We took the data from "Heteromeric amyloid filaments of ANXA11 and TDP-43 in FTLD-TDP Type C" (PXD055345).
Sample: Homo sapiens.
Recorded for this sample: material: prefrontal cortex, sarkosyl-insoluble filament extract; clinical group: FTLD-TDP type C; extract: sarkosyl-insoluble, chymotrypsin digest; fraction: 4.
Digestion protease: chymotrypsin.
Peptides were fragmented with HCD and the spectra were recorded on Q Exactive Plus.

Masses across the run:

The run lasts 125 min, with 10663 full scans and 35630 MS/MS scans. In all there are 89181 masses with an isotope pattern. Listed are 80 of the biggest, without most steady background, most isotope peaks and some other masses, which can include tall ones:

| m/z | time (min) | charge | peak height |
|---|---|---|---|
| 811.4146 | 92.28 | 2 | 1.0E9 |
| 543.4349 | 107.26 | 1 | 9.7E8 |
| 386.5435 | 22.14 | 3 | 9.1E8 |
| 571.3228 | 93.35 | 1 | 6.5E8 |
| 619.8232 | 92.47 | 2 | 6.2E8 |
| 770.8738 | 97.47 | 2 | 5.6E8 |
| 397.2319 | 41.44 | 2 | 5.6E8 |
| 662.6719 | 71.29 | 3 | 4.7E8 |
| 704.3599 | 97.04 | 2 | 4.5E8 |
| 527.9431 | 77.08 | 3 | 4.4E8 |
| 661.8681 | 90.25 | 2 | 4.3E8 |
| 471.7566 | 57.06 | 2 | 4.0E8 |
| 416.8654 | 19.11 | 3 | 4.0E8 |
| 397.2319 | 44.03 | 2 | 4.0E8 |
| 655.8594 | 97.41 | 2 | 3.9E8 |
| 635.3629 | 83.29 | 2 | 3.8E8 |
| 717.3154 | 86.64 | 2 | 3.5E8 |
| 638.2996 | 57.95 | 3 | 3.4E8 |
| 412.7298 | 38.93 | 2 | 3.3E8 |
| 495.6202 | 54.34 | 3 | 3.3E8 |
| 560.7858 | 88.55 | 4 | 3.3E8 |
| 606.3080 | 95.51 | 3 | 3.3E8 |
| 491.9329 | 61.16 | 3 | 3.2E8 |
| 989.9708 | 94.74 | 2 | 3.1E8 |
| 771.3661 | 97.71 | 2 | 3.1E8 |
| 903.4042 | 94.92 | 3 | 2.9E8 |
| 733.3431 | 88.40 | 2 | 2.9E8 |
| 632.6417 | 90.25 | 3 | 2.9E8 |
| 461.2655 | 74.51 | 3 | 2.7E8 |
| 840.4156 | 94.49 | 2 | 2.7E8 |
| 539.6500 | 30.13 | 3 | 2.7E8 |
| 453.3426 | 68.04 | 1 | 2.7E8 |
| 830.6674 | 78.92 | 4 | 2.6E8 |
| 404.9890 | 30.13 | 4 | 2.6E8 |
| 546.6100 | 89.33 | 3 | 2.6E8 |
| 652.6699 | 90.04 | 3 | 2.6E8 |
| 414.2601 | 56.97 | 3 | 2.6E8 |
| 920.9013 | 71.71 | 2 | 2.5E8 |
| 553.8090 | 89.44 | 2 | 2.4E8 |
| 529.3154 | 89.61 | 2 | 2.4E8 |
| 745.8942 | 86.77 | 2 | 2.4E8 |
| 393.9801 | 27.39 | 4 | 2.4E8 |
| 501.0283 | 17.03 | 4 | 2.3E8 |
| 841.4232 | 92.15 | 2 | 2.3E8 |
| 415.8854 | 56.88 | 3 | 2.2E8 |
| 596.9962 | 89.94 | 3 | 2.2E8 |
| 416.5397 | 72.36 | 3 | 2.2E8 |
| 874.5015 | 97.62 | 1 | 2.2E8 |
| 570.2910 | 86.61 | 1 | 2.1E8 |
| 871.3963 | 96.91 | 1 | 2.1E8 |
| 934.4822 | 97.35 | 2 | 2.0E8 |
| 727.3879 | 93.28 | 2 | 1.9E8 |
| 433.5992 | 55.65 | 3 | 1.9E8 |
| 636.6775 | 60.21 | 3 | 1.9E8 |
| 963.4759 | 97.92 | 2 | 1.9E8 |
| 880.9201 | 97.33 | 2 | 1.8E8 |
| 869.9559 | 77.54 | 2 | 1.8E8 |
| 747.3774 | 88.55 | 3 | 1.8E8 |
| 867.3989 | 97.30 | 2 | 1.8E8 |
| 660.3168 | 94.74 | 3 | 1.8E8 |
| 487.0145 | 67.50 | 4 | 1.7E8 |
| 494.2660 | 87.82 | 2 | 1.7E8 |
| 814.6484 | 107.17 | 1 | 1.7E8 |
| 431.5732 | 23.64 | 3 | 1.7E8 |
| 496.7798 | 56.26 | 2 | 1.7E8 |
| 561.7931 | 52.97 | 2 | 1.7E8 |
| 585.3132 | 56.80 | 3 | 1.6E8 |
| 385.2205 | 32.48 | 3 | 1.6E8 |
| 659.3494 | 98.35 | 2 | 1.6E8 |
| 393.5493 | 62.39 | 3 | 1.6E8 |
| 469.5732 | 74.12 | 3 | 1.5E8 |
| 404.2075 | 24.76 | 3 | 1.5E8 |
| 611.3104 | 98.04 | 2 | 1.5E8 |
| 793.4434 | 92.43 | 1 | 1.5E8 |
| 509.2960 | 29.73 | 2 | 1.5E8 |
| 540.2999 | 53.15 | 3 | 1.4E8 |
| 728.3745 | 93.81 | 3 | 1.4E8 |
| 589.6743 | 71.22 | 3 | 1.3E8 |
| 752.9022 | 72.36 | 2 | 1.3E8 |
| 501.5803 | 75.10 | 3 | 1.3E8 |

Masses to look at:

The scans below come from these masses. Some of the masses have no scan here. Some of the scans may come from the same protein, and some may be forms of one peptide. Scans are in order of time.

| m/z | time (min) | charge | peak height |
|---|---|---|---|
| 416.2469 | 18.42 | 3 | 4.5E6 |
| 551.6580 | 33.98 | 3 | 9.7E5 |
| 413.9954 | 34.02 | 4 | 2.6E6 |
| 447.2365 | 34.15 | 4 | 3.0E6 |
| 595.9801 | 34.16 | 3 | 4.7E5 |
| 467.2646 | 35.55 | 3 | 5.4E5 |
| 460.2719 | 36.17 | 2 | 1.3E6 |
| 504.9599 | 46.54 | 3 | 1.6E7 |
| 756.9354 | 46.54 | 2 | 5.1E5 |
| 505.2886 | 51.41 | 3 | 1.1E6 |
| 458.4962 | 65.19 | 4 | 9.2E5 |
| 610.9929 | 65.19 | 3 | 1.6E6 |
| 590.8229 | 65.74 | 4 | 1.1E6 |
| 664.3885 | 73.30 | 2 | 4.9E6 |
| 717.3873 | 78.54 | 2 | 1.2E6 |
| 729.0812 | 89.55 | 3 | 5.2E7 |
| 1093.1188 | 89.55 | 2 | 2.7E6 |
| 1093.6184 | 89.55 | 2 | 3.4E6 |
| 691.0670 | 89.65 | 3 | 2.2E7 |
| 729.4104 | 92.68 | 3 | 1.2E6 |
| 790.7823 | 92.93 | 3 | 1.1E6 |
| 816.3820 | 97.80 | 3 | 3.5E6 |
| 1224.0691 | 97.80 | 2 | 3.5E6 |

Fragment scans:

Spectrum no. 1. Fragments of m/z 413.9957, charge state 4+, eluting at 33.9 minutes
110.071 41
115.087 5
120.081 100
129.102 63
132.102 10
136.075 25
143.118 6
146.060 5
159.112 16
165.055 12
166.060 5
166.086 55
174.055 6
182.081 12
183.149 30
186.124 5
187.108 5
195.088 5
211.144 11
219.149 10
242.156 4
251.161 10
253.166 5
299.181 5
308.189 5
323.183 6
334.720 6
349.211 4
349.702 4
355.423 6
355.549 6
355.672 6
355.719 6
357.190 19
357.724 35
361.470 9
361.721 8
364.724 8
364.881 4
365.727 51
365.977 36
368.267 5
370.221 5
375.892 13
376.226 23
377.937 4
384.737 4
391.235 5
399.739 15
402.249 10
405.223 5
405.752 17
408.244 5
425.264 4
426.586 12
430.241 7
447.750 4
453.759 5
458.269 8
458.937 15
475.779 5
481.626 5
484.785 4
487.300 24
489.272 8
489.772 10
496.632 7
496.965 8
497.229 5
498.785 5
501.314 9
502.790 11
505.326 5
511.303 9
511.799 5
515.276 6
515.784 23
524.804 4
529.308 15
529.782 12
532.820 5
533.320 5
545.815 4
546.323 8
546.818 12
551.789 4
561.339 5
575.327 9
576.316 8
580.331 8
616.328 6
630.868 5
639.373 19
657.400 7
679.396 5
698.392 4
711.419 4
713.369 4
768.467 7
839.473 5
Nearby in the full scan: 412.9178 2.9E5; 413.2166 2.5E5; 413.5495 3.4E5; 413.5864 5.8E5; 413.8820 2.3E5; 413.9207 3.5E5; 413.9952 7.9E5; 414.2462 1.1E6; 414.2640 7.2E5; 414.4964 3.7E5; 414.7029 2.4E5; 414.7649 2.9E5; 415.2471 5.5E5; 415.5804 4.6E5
Ions assigned:
  110.071 H immonium
  120.081 F immonium
  159.112 a2
  166.086 y1
  187.108 b2
  323.183 int(HGK)
  349.702 y6^2
  355.719 b7-18^2
  364.724 b7^2
  364.881 b10^3
  376.226 y3
  402.249 a4
  405.223 y7-17^2
  426.586 b12^3
  430.241 b4
  458.937 b13^3
  496.632 b14^3
  496.965 b14^3 13C
  498.785 y9^2
  501.314 a5
  511.303 b5-18
  529.308 b5
  546.818 b10^2
  561.339 y5
  575.327 b11^2
  630.868 b12-17^2
  639.373 b12^2
  657.400 b6
  698.392 y6
  711.419 b7-17
Proposed peptide: SVRSVKAVQHGKPIF, confident
Protein: Acyl-coenzyme A thioesterase 8 (ACOT8, O14734)

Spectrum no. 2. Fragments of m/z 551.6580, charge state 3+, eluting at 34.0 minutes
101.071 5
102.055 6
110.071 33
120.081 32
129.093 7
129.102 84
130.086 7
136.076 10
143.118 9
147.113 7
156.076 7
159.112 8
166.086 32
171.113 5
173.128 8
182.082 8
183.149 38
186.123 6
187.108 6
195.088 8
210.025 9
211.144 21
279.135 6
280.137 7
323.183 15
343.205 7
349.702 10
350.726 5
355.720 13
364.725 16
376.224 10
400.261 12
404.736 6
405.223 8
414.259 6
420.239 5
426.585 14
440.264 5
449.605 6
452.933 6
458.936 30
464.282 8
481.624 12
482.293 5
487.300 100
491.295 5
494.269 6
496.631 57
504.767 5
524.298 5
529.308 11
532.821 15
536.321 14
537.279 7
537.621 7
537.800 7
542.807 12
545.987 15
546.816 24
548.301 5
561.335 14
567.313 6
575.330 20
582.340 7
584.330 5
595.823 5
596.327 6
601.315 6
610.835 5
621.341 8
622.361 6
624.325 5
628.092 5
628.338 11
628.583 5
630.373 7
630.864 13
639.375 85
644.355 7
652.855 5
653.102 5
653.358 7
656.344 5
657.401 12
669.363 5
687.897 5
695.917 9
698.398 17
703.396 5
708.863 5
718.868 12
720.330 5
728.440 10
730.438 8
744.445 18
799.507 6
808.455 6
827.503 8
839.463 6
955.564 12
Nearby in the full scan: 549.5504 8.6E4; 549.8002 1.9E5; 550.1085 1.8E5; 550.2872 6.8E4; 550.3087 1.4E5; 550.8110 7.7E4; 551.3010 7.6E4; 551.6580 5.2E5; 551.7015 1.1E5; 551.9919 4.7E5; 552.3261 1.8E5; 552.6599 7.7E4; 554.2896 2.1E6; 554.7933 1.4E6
The same neutral mass as scan 1, in a different charge state and at about the same time. The peaks in common include that scan's b10^2, b11^2, b12^2, y1, y3, y5, y6 and y6^2.
Ions assigned:
  101.071 Q immonium
  110.071 H immonium
  120.081 F immonium
  143.118 int(AV-28)
  159.112 a2
  166.086 y1
  171.113 int(AV)
  183.149 int(PI-28)
  186.123 int(GK)
  187.108 b2
  195.088 int(HG)
  211.144 int(PI)
  323.183 int(HGK)
  343.205 b3
  349.702 y6^2
  355.720 b7-18^2
  364.725 b7^2
  376.224 y3
  405.223 y7-17^2
  414.259 b8^2
  487.300 y4-17
  529.308 b5
  545.987 precursor-17^3
  546.816 b10^2
  561.335 y5
  575.330 b11^2
  630.373 b12-18^2
  630.864 b12-17^2
  639.375 b12^2
  657.401 b6
  687.897 b13^2
  698.398 y6
  728.440 b7
  744.445 b14^2
  827.503 b8
  955.564 b9
Proposed peptide: SVRSVKAVQHGKPIF, confident
Protein: Acyl-coenzyme A thioesterase 8 (ACOT8, O14734)

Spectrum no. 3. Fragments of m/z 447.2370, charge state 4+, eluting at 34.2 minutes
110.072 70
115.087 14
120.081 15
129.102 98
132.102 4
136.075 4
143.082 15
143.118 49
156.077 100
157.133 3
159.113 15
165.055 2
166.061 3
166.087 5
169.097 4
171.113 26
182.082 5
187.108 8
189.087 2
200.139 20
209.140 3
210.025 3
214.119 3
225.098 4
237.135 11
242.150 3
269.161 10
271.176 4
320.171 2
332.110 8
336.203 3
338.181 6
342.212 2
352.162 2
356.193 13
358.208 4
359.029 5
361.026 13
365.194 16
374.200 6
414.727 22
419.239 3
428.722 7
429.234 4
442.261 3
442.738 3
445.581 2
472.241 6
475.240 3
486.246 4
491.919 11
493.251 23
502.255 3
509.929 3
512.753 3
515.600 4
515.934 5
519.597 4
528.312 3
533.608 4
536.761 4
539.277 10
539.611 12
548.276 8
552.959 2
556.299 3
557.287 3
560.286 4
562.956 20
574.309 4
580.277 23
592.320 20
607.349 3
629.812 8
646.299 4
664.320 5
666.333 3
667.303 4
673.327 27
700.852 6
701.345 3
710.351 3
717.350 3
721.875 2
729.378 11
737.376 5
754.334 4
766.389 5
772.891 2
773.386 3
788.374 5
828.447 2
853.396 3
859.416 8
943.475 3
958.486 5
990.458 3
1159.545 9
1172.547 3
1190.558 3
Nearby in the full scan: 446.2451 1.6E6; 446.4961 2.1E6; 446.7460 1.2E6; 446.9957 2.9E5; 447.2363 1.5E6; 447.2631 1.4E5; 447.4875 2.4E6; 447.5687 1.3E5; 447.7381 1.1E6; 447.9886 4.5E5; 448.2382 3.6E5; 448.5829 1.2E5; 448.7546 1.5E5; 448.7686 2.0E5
Ions assigned:
  110.072 H immonium
  115.087 int(AA-28)
  143.082 int(AA)
  143.118 a2
  156.077 y1
  159.113 int(SV-28)
  169.097 int(SV-18)
  171.113 b2
  187.108 int(SV)
  200.139 int(AK)
  209.140 int(VH-28)
  214.119 int(AAA)
  225.098 int(HS)
  237.135 int(VH)
  242.150 b3
  269.161 y2
  271.176 int(AAK)
  332.110 int(SED)
  336.203 int(VHV)
  338.181 y3-18
  342.212 int(AAAK)
  352.162 int(DVH)
  356.193 y3
  358.208 int(AAKS)
  365.194 y6^2
  414.727 y7^2
  442.738 precursor-18^4
  472.241 y8^2
  475.240 y4-18
  491.919 y13^3
  493.251 y4
  515.600 y14^3
  515.934 y14^3 13C
  528.312 b6
  536.761 y9^2
  539.277 y15^3
  539.611 y15^3 13C
  562.956 y16^3
  574.309 y5-18
  580.277 y10^2
  592.320 y5
  629.812 y11^2
  664.320 y12-18^2
  673.327 y12^2
  729.378 y6
  737.376 y13^2
  772.891 y14^2
  773.386 y14^2 13C
  828.447 y7
  943.475 y8
  958.486 b10
  1159.545 y10
Proposed peptide: VAAAKSVSEDVHVHSLH, confident
Protein: Acyl-coenzyme A thioesterase 8 (ACOT8, O14734)

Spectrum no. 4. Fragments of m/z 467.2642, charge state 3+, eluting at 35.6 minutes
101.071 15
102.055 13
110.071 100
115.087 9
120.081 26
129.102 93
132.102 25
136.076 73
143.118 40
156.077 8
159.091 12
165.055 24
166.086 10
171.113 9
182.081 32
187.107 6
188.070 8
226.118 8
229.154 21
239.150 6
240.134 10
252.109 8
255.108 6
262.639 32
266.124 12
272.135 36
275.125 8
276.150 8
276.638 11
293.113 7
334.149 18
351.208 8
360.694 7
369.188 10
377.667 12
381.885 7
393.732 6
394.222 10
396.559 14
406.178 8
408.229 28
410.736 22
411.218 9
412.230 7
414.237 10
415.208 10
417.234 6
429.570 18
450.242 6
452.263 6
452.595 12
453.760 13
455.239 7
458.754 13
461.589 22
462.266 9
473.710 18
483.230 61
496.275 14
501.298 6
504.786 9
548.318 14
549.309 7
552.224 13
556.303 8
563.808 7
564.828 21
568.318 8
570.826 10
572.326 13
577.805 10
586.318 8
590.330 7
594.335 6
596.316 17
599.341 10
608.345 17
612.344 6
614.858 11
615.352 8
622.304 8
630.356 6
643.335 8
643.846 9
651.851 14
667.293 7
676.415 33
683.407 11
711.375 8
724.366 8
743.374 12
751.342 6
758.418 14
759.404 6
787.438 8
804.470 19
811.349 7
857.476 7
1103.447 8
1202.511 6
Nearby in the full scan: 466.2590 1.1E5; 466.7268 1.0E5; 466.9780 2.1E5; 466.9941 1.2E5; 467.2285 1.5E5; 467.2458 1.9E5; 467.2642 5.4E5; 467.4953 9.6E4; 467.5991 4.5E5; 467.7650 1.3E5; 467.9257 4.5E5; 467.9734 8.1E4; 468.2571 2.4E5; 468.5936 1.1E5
Ions assigned:
  101.071 Q immonium
  132.102 y1
  136.076 Y immonium
  229.154 y2
  255.108 b2-17
  272.135 b2
  369.188 b3
  394.222 y6-17^2
  461.589 precursor-17^3
  483.230 b4
  496.275 b8-17^2
  504.786 b8^2
  548.318 y4
  564.828 y9^2
  568.318 a5
  577.805 b9-17^2
  586.318 b9^2
  596.316 b5
  676.415 y5
  724.366 b6
  787.438 y6-17
  804.470 y6
Proposed peptide: RDPNLQKRYPL, confident
Protein: Acyl-coenzyme A thioesterase 8 (ACOT8, O14734)

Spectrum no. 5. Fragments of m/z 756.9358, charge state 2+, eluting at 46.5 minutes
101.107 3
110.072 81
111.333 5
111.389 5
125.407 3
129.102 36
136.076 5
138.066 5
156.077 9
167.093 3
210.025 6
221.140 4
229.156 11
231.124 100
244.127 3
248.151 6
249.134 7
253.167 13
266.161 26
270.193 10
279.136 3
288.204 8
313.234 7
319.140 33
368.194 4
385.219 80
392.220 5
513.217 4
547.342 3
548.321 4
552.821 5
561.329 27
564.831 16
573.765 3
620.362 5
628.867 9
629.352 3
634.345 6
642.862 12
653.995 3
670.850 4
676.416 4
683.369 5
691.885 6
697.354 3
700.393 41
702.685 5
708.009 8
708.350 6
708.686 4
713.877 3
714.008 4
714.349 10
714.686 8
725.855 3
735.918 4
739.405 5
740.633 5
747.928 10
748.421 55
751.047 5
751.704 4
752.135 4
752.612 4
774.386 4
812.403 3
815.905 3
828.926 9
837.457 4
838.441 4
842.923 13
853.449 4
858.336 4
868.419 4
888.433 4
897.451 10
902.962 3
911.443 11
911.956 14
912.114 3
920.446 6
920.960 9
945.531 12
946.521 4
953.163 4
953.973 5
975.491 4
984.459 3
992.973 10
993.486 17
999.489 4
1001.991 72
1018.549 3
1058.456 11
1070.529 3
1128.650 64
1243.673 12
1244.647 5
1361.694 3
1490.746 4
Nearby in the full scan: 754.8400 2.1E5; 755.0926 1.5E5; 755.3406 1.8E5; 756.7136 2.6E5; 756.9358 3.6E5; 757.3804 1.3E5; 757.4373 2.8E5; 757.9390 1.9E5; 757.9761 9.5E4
Against scan 4, the neutral mass is about 113.09 Da heavier. Recurring here: that scan's y2, y4, y5 and y9^2. Shifted by that mass, divided by the ion's charge: scan 4's b2 to 385.219 (b3 here), b6 to 837.457 (b7 here), b8^2 to 561.329 (b9^2 here), b9^2 to 642.862 (b10^2 here).
Ions assigned:
  101.107 K immonium
  136.076 Y immonium
  229.156 y2
  253.167 b2-17
  270.193 b2
  368.194 b3-17
  385.219 b3
  392.220 y3
  548.321 y4
  552.821 b9-17^2
  561.329 b9^2
  564.831 y9^2
  634.345 b10-17^2
  642.862 b10^2
  676.416 y5
  691.885 y11-17^2
  700.393 y11^2
  747.928 precursor-18^2
  748.421 precursor-17^2
  837.457 b7
  1128.650 y9
  1243.673 y10
Proposed peptide: LRDPNLQKRYPL, confident
Protein: Acyl-coenzyme A thioesterase 8 (ACOT8, O14734)

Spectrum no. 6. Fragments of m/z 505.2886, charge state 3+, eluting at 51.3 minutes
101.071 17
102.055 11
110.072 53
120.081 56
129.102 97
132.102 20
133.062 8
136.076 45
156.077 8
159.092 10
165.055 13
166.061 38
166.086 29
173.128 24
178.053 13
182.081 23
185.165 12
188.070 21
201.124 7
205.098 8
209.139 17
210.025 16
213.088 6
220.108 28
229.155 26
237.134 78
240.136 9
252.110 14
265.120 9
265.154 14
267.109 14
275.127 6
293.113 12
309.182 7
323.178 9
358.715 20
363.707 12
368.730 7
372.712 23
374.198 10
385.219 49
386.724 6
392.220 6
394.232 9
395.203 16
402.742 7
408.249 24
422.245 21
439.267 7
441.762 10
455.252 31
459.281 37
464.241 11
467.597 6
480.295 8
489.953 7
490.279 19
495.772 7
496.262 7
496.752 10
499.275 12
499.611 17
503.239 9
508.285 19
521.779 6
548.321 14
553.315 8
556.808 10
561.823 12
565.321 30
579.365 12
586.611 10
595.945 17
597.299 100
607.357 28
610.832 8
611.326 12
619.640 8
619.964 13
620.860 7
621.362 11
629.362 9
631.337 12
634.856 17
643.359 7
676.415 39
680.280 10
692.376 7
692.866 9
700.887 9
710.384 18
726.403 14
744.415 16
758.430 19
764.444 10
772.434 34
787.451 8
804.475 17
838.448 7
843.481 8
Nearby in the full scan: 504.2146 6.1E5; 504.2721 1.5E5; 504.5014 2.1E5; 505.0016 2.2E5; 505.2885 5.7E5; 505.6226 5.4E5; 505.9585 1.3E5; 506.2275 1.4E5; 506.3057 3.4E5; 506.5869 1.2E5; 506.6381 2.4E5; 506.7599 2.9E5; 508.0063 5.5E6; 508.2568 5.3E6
Relative to scan 5, this peptide measures about 0.99 Da heavier. The peaks in common include scan 5's b3, y2, y3, y4 and y5. Shifted by that mass, divided by the ion's charge: scan 5's b7 to 838.448, b9^2 to 561.823, b10^2 to 643.359, y9^2 to 565.321, y11^2 to 700.887.
Ions assigned:
  101.071 Q immonium
  132.102 y1
  136.076 Y immonium
  229.155 y2
  385.219 b3
  392.220 y3
  394.232 y6-17^2
  402.742 y6^2
  459.281 y7^2
  467.597 y11^3
  499.611 precursor-17^3
  508.285 y8-17^2
  548.321 y4
  553.315 b9-17^2
  556.808 y9-17^2
  561.823 b9^2
  565.321 y9^2
  597.299 b5
  643.359 b10^2
  676.415 y5
  692.376 b6-18
  700.887 y11^2
  710.384 b6
  787.451 y6-17
  804.475 y6
  838.448 b7
Proposed peptide: LRDPN[Deamidated]LQKRYPL, confident
Protein: Acyl-coenzyme A thioesterase 8 (ACOT8, O14734)

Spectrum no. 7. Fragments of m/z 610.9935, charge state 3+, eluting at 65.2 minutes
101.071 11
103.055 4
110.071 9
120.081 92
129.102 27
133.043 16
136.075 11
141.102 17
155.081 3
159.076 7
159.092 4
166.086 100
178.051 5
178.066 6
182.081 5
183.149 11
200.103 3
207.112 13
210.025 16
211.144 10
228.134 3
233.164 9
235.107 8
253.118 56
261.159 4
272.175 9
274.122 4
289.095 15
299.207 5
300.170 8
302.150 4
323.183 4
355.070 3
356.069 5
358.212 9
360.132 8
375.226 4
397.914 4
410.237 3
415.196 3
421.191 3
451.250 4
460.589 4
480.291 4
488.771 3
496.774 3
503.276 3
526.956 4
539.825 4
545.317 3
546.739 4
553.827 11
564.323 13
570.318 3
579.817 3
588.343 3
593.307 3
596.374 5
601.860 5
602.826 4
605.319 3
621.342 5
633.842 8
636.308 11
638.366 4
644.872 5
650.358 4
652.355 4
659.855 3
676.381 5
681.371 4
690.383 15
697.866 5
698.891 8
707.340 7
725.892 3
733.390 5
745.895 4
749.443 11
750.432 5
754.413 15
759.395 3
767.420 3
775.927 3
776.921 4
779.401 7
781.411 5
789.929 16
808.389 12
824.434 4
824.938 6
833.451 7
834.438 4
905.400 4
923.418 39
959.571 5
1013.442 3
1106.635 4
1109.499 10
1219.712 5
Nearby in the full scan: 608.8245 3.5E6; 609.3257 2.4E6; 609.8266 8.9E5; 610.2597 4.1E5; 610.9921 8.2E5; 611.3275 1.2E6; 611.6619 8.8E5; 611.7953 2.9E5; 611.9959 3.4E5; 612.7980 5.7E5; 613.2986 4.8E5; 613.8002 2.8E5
Ions assigned:
  101.071 Q immonium
  110.071 H immonium
  120.081 F immonium
  133.043 C(cam) immonium
  141.102 b3-18^2
  159.076 int(AS)
  166.086 y1
  183.149 int(PI-28)
  200.103 int(QA)
  211.144 int(PI)
  228.134 int(VQ)
  233.164 int(IF-28)
  235.107 y2-18
  253.118 y2
  261.159 int(IF)
  274.122 int(IC[Carbamidomethyl])
  289.095 int(C[Carbamidomethyl]Q)
  299.207 b3
  323.183 int(HGK)
  358.212 int(PIF)
  360.132 int(C[Carbamidomethyl]QA)
  375.226 b7^2
  410.237 b4-17
  421.191 int(FIC[Carbamidomethyl])
  480.291 b9^2
  545.317 b10-17^2
  553.827 b10^2
  564.323 b5
  601.860 b11-17^2
  605.319 precursor-17^3
  621.342 b6
  681.371 b12-18^2
  690.383 b12^2
  745.895 b13-17^2
  749.443 b7
  754.413 b13^2
  781.411 b14-17^2
  789.929 b14^2
  824.434 b15-18^2
  824.938 b15-17^2
  833.451 b15^2
  959.571 b9
  1106.635 b10
  1219.712 b11
Proposed peptide: KAVQHGKPIFIC[Carbamidomethyl]QASF, confident
Protein: Acyl-coenzyme A thioesterase 8 (ACOT8, O14734)

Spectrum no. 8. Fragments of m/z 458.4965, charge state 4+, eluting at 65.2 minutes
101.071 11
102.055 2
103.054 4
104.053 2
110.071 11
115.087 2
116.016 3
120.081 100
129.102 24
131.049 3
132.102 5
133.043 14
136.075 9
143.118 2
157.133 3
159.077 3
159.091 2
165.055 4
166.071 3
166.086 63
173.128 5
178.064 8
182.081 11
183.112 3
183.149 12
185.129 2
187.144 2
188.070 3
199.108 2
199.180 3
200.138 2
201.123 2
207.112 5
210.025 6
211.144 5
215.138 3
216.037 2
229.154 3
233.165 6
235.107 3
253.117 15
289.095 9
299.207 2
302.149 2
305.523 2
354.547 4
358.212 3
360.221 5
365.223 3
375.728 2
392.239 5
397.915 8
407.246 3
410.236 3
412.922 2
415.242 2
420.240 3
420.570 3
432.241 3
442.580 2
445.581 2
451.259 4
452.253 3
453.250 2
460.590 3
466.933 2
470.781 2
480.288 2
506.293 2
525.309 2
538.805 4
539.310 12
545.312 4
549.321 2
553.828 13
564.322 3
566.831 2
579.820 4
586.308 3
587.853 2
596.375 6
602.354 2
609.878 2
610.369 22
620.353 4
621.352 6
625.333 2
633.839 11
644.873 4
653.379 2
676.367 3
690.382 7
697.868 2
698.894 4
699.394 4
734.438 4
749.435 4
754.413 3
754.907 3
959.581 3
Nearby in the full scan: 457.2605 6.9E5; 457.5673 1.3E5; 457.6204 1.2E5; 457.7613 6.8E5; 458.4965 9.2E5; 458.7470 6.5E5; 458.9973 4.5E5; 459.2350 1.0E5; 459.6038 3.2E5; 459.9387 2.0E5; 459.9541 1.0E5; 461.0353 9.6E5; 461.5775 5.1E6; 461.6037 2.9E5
The same neutral mass as scan 7, at another charge and at about the same time. The peaks in common include that scan's b7, b9, b9^2, b10^2, b12^2, b13^2, y1 and y2.
Ions assigned:
  101.071 Q immonium
  110.071 H immonium
  120.081 F immonium
  133.043 C(cam) immonium
  159.077 int(AS)
  166.086 y1
  183.112 b2-17
  183.149 int(PI-28)
  200.138 b2
  211.144 int(PI)
  235.107 y2-18
  253.117 y2
  289.095 int(C[Carbamidomethyl]Q)
  299.207 b3
  358.212 int(PIF)
  407.246 b11^3
  410.236 b4-17
  415.242 b8-17^2
  460.590 b12^3
  480.288 b9^2
  545.312 b10-17^2
  553.828 b10^2
  564.322 b5
  610.369 b11^2
  621.352 b6
  625.333 y11-18^2
  690.382 b12^2
  749.435 b7
  754.413 b13^2
  959.581 b9
Proposed peptide: KAVQHGKPIFIC[Carbamidomethyl]QASF, confident
Protein: Acyl-coenzyme A thioesterase 8 (ACOT8, O14734)

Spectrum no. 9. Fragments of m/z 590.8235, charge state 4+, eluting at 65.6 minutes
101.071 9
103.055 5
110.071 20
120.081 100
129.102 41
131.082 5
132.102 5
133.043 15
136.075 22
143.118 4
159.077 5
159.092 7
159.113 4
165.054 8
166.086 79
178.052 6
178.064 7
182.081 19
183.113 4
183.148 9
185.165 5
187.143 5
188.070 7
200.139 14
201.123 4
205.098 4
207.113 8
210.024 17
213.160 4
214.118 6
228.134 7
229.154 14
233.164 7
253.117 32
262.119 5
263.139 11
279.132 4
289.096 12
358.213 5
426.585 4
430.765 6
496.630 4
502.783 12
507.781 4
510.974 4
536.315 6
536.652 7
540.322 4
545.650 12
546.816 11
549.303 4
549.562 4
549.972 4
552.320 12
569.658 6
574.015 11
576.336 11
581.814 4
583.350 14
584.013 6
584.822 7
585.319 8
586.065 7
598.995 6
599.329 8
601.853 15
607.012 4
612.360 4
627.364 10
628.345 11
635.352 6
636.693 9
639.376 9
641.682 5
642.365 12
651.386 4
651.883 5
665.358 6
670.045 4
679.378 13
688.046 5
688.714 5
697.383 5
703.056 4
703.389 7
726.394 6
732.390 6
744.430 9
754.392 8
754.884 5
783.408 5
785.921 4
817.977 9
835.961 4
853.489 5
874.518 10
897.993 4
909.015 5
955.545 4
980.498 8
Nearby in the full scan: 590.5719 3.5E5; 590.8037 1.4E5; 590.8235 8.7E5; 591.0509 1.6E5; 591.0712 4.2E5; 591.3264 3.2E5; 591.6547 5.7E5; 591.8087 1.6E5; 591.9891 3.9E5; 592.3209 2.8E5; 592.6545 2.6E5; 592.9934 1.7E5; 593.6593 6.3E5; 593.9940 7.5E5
Ions assigned:
  101.071 Q immonium
  110.071 H immonium
  120.081 F immonium
  133.043 C(cam) immonium
  159.113 a2
  166.086 y1
  207.113 b4-17^2
  253.117 y2
  358.213 int(PIF)
  426.585 b12^3
  496.630 b14^3
  545.650 b15^3
  546.816 b10^2
  583.350 b16^3
  586.065 precursor-18^4
  636.693 b17^3
  639.376 b12^2
  679.378 b18^3
  703.056 b19^3
  703.389 b19^3 13C
  817.977 b15^2
  874.518 b16^2
Proposed peptide: SVRSVKAVQHGKPIFIC[Carbamidomethyl]QASF at M+1, fairly confident
Protein: Acyl-coenzyme A thioesterase 8 (ACOT8, O14734)

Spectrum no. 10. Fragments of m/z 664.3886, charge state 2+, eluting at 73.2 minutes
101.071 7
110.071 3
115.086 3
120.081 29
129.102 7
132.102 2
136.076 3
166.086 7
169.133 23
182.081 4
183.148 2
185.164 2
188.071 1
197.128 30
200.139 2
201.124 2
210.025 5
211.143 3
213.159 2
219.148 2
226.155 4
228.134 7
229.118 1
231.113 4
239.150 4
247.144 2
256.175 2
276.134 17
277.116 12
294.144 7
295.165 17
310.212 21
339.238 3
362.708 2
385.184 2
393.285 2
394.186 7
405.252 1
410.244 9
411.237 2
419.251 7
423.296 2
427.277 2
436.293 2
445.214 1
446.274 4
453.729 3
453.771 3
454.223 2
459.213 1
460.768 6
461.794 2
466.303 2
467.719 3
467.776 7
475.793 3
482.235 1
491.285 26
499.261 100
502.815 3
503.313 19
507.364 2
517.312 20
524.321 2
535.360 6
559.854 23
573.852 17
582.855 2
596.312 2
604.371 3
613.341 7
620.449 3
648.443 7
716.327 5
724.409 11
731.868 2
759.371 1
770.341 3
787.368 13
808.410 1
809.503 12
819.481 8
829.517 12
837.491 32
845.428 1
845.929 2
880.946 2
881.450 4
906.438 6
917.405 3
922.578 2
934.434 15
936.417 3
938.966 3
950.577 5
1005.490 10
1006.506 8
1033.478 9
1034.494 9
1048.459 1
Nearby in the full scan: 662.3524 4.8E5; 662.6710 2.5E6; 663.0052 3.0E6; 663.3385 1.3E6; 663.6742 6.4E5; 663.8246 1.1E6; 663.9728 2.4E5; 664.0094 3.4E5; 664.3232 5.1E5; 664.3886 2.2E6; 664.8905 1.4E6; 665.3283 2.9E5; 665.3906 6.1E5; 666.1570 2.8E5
Ions assigned:
  136.076 Y immonium
  182.081 y1
  239.150 b2-17
  256.175 b2
  295.165 y2
  310.212 int(LPV)
  339.238 int(PKL)
  362.708 b7^2
  410.244 b8-18^2
  419.251 b8^2
  423.296 int(LPVL)
  436.293 int(PKLP)
  467.776 b9^2
  482.235 b5-17
  491.285 y4
  499.261 b5
  517.312 b10^2
  535.360 int(PKLPV)
  573.852 b11^2
  596.312 b6
  604.371 y5
  648.443 int(PKLPVL)
  724.409 b7
  809.503 a8
  819.481 b8-18
  829.517 y7
  837.491 b8
Proposed peptide: VRAGDPKLPVLY, confident
Protein: Acyl-coenzyme A thioesterase 8 (ACOT8, O14734)

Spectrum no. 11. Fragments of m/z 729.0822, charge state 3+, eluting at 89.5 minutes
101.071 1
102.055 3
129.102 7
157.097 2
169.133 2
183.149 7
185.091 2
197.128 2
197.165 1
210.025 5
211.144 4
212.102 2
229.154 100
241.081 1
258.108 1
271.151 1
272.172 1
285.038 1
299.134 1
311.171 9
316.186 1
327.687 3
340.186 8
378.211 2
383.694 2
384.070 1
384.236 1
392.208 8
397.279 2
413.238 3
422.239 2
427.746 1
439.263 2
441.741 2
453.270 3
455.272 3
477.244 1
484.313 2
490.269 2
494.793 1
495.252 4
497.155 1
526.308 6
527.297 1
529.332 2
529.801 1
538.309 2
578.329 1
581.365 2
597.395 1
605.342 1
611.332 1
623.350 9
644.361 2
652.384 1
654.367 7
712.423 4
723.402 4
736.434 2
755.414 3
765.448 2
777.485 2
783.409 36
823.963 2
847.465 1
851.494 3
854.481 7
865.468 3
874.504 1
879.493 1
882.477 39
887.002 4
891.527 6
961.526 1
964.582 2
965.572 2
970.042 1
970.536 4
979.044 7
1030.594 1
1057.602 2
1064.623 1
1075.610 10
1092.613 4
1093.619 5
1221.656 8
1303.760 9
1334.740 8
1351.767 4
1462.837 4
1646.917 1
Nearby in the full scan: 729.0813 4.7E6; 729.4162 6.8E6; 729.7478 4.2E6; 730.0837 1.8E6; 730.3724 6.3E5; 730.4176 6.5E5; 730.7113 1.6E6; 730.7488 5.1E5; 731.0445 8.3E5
Ions assigned:
  101.071 Q immonium
  102.055 E immonium
  157.097 int(PS-28)
  169.133 int(VP-28)
  185.091 int(PS)
  197.128 int(VP)
  211.144 y2-18
  212.102 int(NP)
  229.154 y2
  258.108 int(QE)
  271.151 b2
  299.134 int(NPS)
  311.171 int(PVN)
  316.186 y3
  327.687 b6^2
  340.186 int(PIE)
  383.694 b7-17^2
  384.236 b3
  392.208 b7^2
  413.238 y4
  439.263 int(KPVN)
  441.741 b8^2
  453.270 int(PIEI)
  455.272 b4
  484.313 int(IEIK)
  490.269 b9^2
  495.252 int(PVNPS)
  526.308 b5
  581.365 int(PIEIK)
  611.332 b11^2
  652.384 y12^2
  654.367 b6
  723.402 y7
  755.414 a7
  783.409 b7
  851.494 y8
  854.481 a8
  882.477 b8
  887.002 b16^2
  961.526 b9-18
  964.582 y9
  970.042 b18-18^2
  970.536 b18-17^2
  979.044 b18^2
  1064.623 a10
  1092.613 b10
  1093.619 y10
  1221.656 b11
  1303.760 y12
  1334.740 b12
  1462.837 b13
Proposed peptide: NRIAAQEVPIEIKPVNPSPL, confident
Protein: Acyl-coenzyme A thioesterase 8 (ACOT8, O14734)

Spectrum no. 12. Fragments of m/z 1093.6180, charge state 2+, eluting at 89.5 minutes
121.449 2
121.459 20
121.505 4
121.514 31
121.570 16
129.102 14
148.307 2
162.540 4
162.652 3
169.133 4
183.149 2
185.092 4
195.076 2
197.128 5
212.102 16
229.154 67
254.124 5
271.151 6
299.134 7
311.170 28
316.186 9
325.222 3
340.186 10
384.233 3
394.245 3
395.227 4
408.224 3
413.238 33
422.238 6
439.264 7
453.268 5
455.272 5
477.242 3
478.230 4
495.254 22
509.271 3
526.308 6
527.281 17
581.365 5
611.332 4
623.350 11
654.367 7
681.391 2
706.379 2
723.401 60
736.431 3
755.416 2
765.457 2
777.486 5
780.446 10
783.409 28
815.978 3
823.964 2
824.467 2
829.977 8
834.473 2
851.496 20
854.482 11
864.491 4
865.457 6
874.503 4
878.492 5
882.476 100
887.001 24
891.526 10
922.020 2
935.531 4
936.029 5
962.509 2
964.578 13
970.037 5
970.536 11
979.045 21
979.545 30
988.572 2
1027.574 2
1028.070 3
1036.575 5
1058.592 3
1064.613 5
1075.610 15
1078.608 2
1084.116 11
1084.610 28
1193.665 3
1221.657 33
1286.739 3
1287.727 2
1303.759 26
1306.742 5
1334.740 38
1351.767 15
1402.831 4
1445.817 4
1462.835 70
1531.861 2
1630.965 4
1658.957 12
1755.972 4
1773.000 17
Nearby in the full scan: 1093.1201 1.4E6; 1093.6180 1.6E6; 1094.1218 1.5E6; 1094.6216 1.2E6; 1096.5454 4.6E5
Ions assigned:
  169.133 int(VP-28)
  185.092 int(PS)
  197.128 int(VP)
  212.102 int(NP)
  229.154 y2
  254.124 b2-17
  271.151 b2
  299.134 int(NPS)
  311.170 int(PVN)
  316.186 y3
  325.222 int(KPV)
  340.186 int(PIE)
  384.233 b3
  395.227 y4-18
  408.224 int(PVNP)
  413.238 y4
  439.264 int(KPVN)
  453.268 int(PIEI)
  455.272 b4
  495.254 int(PVNPS)
  509.271 y5-18
  526.308 b5
  527.281 y5
  581.365 int(PIEIK)
  611.332 b11^2
  654.367 b6
  706.379 y7-17
  723.401 y7
  755.416 a7
  780.446 b14^2
  783.409 b7
  829.977 b15^2
  834.473 y8-17
  851.496 y8
  854.482 a8
  865.457 b8-17
  878.492 b16-17^2
  882.476 b8
  887.001 b16^2
  935.531 b17^2
  936.029 b17^2 13C
  962.509 b9-17
  964.578 y9
  970.037 b18-18^2
  970.536 b18-17^2
  979.045 b18^2
  979.545 b18^2 13C
  1027.574 b19^2
  1028.070 b19^2 13C
  1084.116 precursor-18^2
  1084.610 precursor-17^2
  1193.665 a11
  1221.657 b11
  1286.739 y12-17
  1303.759 y12
  1306.742 a12
  1334.740 b12
  1402.831 y13
  1445.817 b13-17
  1462.835 b13
  1531.861 y14
  1630.965 a15
  1658.957 b15
  1755.972 b16-17
  1773.000 b16
Proposed peptide: NRIAAQEVPIEIKPVNPSPL at M+1, confident
Protein: Acyl-coenzyme A thioesterase 8 (ACOT8, O14734)

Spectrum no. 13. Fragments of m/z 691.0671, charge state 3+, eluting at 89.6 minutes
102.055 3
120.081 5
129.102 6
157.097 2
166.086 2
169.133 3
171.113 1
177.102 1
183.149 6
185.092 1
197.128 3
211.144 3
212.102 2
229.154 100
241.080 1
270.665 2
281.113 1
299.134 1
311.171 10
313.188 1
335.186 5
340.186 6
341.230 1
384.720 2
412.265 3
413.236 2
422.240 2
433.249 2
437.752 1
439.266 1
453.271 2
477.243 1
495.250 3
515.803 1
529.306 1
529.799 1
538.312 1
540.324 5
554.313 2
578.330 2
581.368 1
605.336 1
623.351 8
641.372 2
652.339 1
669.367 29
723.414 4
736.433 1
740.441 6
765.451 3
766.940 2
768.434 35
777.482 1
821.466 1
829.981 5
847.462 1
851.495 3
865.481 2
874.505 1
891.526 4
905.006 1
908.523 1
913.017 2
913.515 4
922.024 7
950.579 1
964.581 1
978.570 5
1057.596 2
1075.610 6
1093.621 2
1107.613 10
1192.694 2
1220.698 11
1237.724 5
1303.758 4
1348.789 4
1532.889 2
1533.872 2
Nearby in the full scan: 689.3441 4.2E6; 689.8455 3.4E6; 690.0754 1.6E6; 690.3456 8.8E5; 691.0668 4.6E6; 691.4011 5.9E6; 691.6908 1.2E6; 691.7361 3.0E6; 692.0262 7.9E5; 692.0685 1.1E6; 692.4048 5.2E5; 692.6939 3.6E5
Compared with scan 11, the neutral mass is about 114.05 Da lighter. The peaks in common include scan 11's y2, y4, y8, y9, y10 and y12. Shifted by that mass, divided by the ion's charge: that scan's b4 to 341.230 (b3 here), b5 to 412.265 (b4 here), b6 to 540.324 (b5 here), b6^2 to 270.665 (b5^2 here), b7 to 669.367 (b6 here).
Ions assigned:
  102.055 E immonium
  157.097 int(PS-28)
  169.133 int(VP-28)
  185.092 int(PS)
  197.128 int(VP)
  211.144 y2-18
  212.102 int(NP)
  229.154 y2
  270.665 b5^2
  299.134 int(NPS)
  311.171 int(PVN)
  335.186 b6^2
  340.186 int(PIE)
  341.230 b3
  384.720 b7^2
  412.265 b4
  413.236 y4
  433.249 b8^2
  439.266 int(KPVN)
  453.271 int(PIEI)
  538.312 y10-18^2
  540.324 b5
  554.313 b10^2
  581.368 int(PIEIK)
  641.372 a6
  652.339 b6-17
  669.367 b6
  740.441 a7
  768.434 b7
  821.466 b15-17^2
  829.981 b15^2
  851.495 y8
  865.481 b8
  913.017 b17-18^2
  913.515 b17-17^2
  922.024 b17^2
  950.579 a9
  964.581 y9
  978.570 b9
  1075.610 y10-18
  1093.621 y10
  1107.613 b10
  1192.694 a11
  1220.698 b11
  1303.758 y12
  1348.789 b12
Proposed peptide: RIAAQEVPIEIKPVNPSPL, confident
Protein: Acyl-coenzyme A thioesterase 8 (ACOT8, O14734)

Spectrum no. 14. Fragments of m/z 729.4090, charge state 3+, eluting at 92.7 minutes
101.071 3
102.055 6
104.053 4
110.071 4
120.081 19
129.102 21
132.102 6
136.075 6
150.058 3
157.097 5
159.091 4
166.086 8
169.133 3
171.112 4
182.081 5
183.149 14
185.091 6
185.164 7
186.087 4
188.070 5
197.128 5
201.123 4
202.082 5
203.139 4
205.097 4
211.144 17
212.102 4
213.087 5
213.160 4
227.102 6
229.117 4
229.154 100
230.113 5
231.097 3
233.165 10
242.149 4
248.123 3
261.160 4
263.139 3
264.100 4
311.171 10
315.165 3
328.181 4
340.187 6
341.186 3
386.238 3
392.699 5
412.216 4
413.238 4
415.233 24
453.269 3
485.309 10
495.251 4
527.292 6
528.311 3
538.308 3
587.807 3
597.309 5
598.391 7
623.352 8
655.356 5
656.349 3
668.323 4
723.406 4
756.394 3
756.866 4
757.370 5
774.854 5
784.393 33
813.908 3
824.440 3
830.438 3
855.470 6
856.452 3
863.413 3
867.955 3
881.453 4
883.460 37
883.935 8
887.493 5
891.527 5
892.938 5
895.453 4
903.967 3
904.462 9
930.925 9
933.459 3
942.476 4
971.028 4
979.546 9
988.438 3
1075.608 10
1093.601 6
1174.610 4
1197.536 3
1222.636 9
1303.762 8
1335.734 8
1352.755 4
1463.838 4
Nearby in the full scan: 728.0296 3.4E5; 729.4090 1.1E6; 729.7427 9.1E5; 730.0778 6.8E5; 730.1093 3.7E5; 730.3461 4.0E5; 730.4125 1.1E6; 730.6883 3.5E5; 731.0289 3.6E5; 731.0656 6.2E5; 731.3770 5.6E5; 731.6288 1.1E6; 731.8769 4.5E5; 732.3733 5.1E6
Against scan 11, this peptide measures about 0.98 Da heavier. Recurring here: that scan's y2, y4, y7 and y12. Moved by the same mass, divided by the ion's charge: scan 11's b5 to 527.292, b6 to 655.356, b6^2 to 328.181, b7 to 784.393, b7^2 to 392.699.
Ions assigned:
  101.071 Q immonium
  102.055 E immonium
  132.102 y1
  211.144 y2-18
  229.154 y2
  311.171 int(PVN)
  328.181 b6^2
  340.187 int(PIE)
  392.699 b7^2
  413.238 y4
  453.269 int(PIEI)
  527.292 b5
  655.356 b6
  723.406 y7
  756.394 a7
  784.393 b7
  855.470 a8
  883.460 b8
  887.493 b16^2
  971.028 b18-17^2
  979.546 b18^2
  1093.601 b10
  1222.636 b11
  1303.762 y12
  1335.734 b12
  1463.838 b13
Proposed peptide: N[Deamidated]RIAAQEVPIEIKPVNPSPL, fairly confident
Protein: Acyl-coenzyme A thioesterase 8 (ACOT8, O14734)

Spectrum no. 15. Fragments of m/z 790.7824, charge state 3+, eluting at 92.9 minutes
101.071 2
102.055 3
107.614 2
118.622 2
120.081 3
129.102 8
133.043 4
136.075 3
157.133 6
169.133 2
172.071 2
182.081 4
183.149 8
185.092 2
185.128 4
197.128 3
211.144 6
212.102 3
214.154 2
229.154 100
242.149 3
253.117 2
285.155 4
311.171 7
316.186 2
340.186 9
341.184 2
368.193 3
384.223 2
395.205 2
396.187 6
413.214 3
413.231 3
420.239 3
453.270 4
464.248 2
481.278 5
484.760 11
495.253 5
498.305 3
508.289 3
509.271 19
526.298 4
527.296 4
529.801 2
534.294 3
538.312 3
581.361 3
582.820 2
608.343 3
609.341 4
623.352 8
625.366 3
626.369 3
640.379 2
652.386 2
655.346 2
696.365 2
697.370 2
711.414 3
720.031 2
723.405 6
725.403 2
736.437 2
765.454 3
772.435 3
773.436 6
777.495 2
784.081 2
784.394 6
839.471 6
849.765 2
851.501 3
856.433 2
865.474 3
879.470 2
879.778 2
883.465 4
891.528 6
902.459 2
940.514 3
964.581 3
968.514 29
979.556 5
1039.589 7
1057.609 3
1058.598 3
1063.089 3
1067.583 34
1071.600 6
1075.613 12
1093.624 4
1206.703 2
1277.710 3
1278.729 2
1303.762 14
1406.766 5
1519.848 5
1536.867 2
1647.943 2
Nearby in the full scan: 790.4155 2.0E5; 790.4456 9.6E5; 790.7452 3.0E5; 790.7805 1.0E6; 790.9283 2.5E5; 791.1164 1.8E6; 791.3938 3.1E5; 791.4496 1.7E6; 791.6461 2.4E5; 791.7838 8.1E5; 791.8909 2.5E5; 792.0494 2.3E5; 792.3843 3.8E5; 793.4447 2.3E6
Against scan 14, the neutral mass is about 184.12 Da heavier. Shared peaks include scan 14's y2, y7 and y12. Shifted by that mass, divided by the ion's charge: that scan's b5 to 711.414 (b7 here), b6 to 839.471 (b8 here), b6^2 to 420.239 (b8^2 here), b7 to 968.514 (b9 here), b7^2 to 484.760 (b9^2 here).
Ions assigned:
  101.071 Q immonium
  102.055 E immonium
  157.133 a2
  169.133 int(VP-28)
  185.092 int(PS)
  185.128 b2
  197.128 int(VP)
  211.144 y2-18
  212.102 int(NP)
  229.154 y2
  311.171 int(PVN)
  316.186 y3
  340.186 int(PIE)
  384.223 int(IAAQ)
  396.187 int(NPSP)
  420.239 b8^2
  453.270 int(PIEI)
  484.760 b9^2
  495.253 int(PVNPS)
  498.305 int(LN[Deamidated]RI)
  509.271 y5-18
  534.294 b10^2
  538.312 y10-18^2
  581.361 int(PIEIK)
  582.820 b11^2
  608.343 y6-18
  623.352 b6-17
  640.379 b6
  652.386 y12^2
  711.414 b7
  723.405 y7
  839.471 b8
  851.501 y8
  940.514 a9
  964.581 y9
  968.514 b9
  979.556 b18^2
  1039.589 a10
  1063.089 b20-17^2
  1067.583 b10
  1071.600 b20^2
  1075.613 y10-18
  1093.624 y10
  1206.703 y11
  1277.710 b12
  1303.762 y12
  1406.766 b13
  1519.848 b14
  1647.943 b15
Proposed peptide: ALN[Deamidated]RIAAQEVPIEIKPVNPSPL, fairly confident
Protein: Acyl-coenzyme A thioesterase 8 (ACOT8, O14734)

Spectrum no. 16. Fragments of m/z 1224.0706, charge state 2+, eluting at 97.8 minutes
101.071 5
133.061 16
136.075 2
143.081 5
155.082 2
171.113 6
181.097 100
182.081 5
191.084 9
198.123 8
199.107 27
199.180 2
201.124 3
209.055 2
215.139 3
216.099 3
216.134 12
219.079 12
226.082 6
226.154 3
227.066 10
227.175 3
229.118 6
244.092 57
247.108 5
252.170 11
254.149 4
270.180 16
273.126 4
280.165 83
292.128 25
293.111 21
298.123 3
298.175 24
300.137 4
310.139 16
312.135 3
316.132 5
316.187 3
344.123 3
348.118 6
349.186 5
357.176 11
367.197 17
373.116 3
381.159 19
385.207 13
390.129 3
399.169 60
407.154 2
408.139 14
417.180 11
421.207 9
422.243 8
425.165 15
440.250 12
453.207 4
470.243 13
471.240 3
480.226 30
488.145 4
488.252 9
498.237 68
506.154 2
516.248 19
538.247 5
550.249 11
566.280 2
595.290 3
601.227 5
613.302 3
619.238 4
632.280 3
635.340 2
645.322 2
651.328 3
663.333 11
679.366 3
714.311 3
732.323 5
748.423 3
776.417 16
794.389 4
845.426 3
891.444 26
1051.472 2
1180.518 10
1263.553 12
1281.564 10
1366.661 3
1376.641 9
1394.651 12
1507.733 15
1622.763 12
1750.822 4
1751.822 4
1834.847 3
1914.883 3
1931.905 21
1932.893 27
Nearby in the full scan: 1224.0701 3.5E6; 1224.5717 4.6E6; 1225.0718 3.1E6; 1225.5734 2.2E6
Ions assigned:
  101.071 Q immonium
  136.075 Y immonium
  182.081 y1
  191.084 a2
  219.079 b2
  280.165 int(PTV-18)
  292.128 y2-18
  293.111 y2-17
  298.123 b3-18
  298.175 int(PTV)
  310.139 y2
  316.132 b3
  357.176 int(IDQ)
  399.169 b4-18
  407.154 y3-18
  408.139 y3-17
  417.180 b4
  421.207 int(PPPE)
  425.165 y3
  488.252 a5
  498.237 b5-18
  506.154 int(DC[Carbamidomethyl]ET)
  516.248 b5
  538.247 y4
  550.249 int(PPPEE)
  566.280 int(PPEEL)
  595.290 b6-18
  613.302 b6
  651.328 y5
  663.333 int(PPPEEL)
  679.366 int(PPEELL)
  1834.847 y15
  1931.905 y16
  1932.893 y16 13C
Proposed peptide: SMPTVPPPEELLDC[Carbamidomethyl]ETLIDQY, confident
Protein: Acyl-coenzyme A thioesterase 8 (ACOT8, O14734)

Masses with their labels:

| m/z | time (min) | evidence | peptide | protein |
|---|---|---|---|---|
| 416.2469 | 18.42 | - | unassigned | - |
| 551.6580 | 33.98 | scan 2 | SVRSVKAVQHGKPIF | ACOT8 |
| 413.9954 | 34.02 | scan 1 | SVRSVKAVQHGKPIF | ACOT8 |
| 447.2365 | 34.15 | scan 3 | VAAAKSVSEDVHVHSLH | ACOT8 |
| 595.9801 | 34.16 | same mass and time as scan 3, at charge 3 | VAAAKSVSEDVHVHSLH | ACOT8 |
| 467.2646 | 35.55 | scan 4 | RDPNLQKRYPL | ACOT8 |
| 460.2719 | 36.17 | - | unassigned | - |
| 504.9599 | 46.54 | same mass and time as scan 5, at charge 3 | LRDPNLQKRYPL | ACOT8 |
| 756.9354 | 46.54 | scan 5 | LRDPNLQKRYPL | ACOT8 |
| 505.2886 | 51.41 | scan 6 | LRDPN[Deamidated]LQKRYPL | ACOT8 |
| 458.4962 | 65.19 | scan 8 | KAVQHGKPIFIC[Carbamidomethyl]QASF | ACOT8 |
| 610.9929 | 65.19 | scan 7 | KAVQHGKPIFIC[Carbamidomethyl]QASF | ACOT8 |
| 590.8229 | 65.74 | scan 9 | SVRSVKAVQHGKPIFIC[Carbamidomethyl]QASF at M+1 | ACOT8 |
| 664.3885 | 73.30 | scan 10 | VRAGDPKLPVLY | ACOT8 |
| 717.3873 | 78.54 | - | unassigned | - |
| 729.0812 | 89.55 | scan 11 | NRIAAQEVPIEIKPVNPSPL | ACOT8 |
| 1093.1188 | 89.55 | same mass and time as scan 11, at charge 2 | NRIAAQEVPIEIKPVNPSPL | ACOT8 |
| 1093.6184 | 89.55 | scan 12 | NRIAAQEVPIEIKPVNPSPL at M+1 | ACOT8 |
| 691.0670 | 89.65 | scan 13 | RIAAQEVPIEIKPVNPSPL | ACOT8 |
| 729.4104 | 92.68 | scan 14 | N[Deamidated]RIAAQEVPIEIKPVNPSPL | ACOT8 |
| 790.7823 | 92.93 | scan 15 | ALN[Deamidated]RIAAQEVPIEIKPVNPSPL | ACOT8 |
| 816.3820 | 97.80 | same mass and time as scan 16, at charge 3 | SMPTVPPPEELLDC[Carbamidomethyl]ETLIDQY | ACOT8 |
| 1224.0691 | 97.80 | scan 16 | SMPTVPPPEELLDC[Carbamidomethyl]ETLIDQY | ACOT8 |

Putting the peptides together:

- Scans 1, 2, 3, 4, 5, 6, 7, 8, 9, 10, 11, 12, 13, 14, 15 and 16: 11 peptides of Acyl-coenzyme A thioesterase 8 (ACOT8, O14734). These scans cover residues 65-81, 85-96, 108-128 and 141-195 of its 319 residues.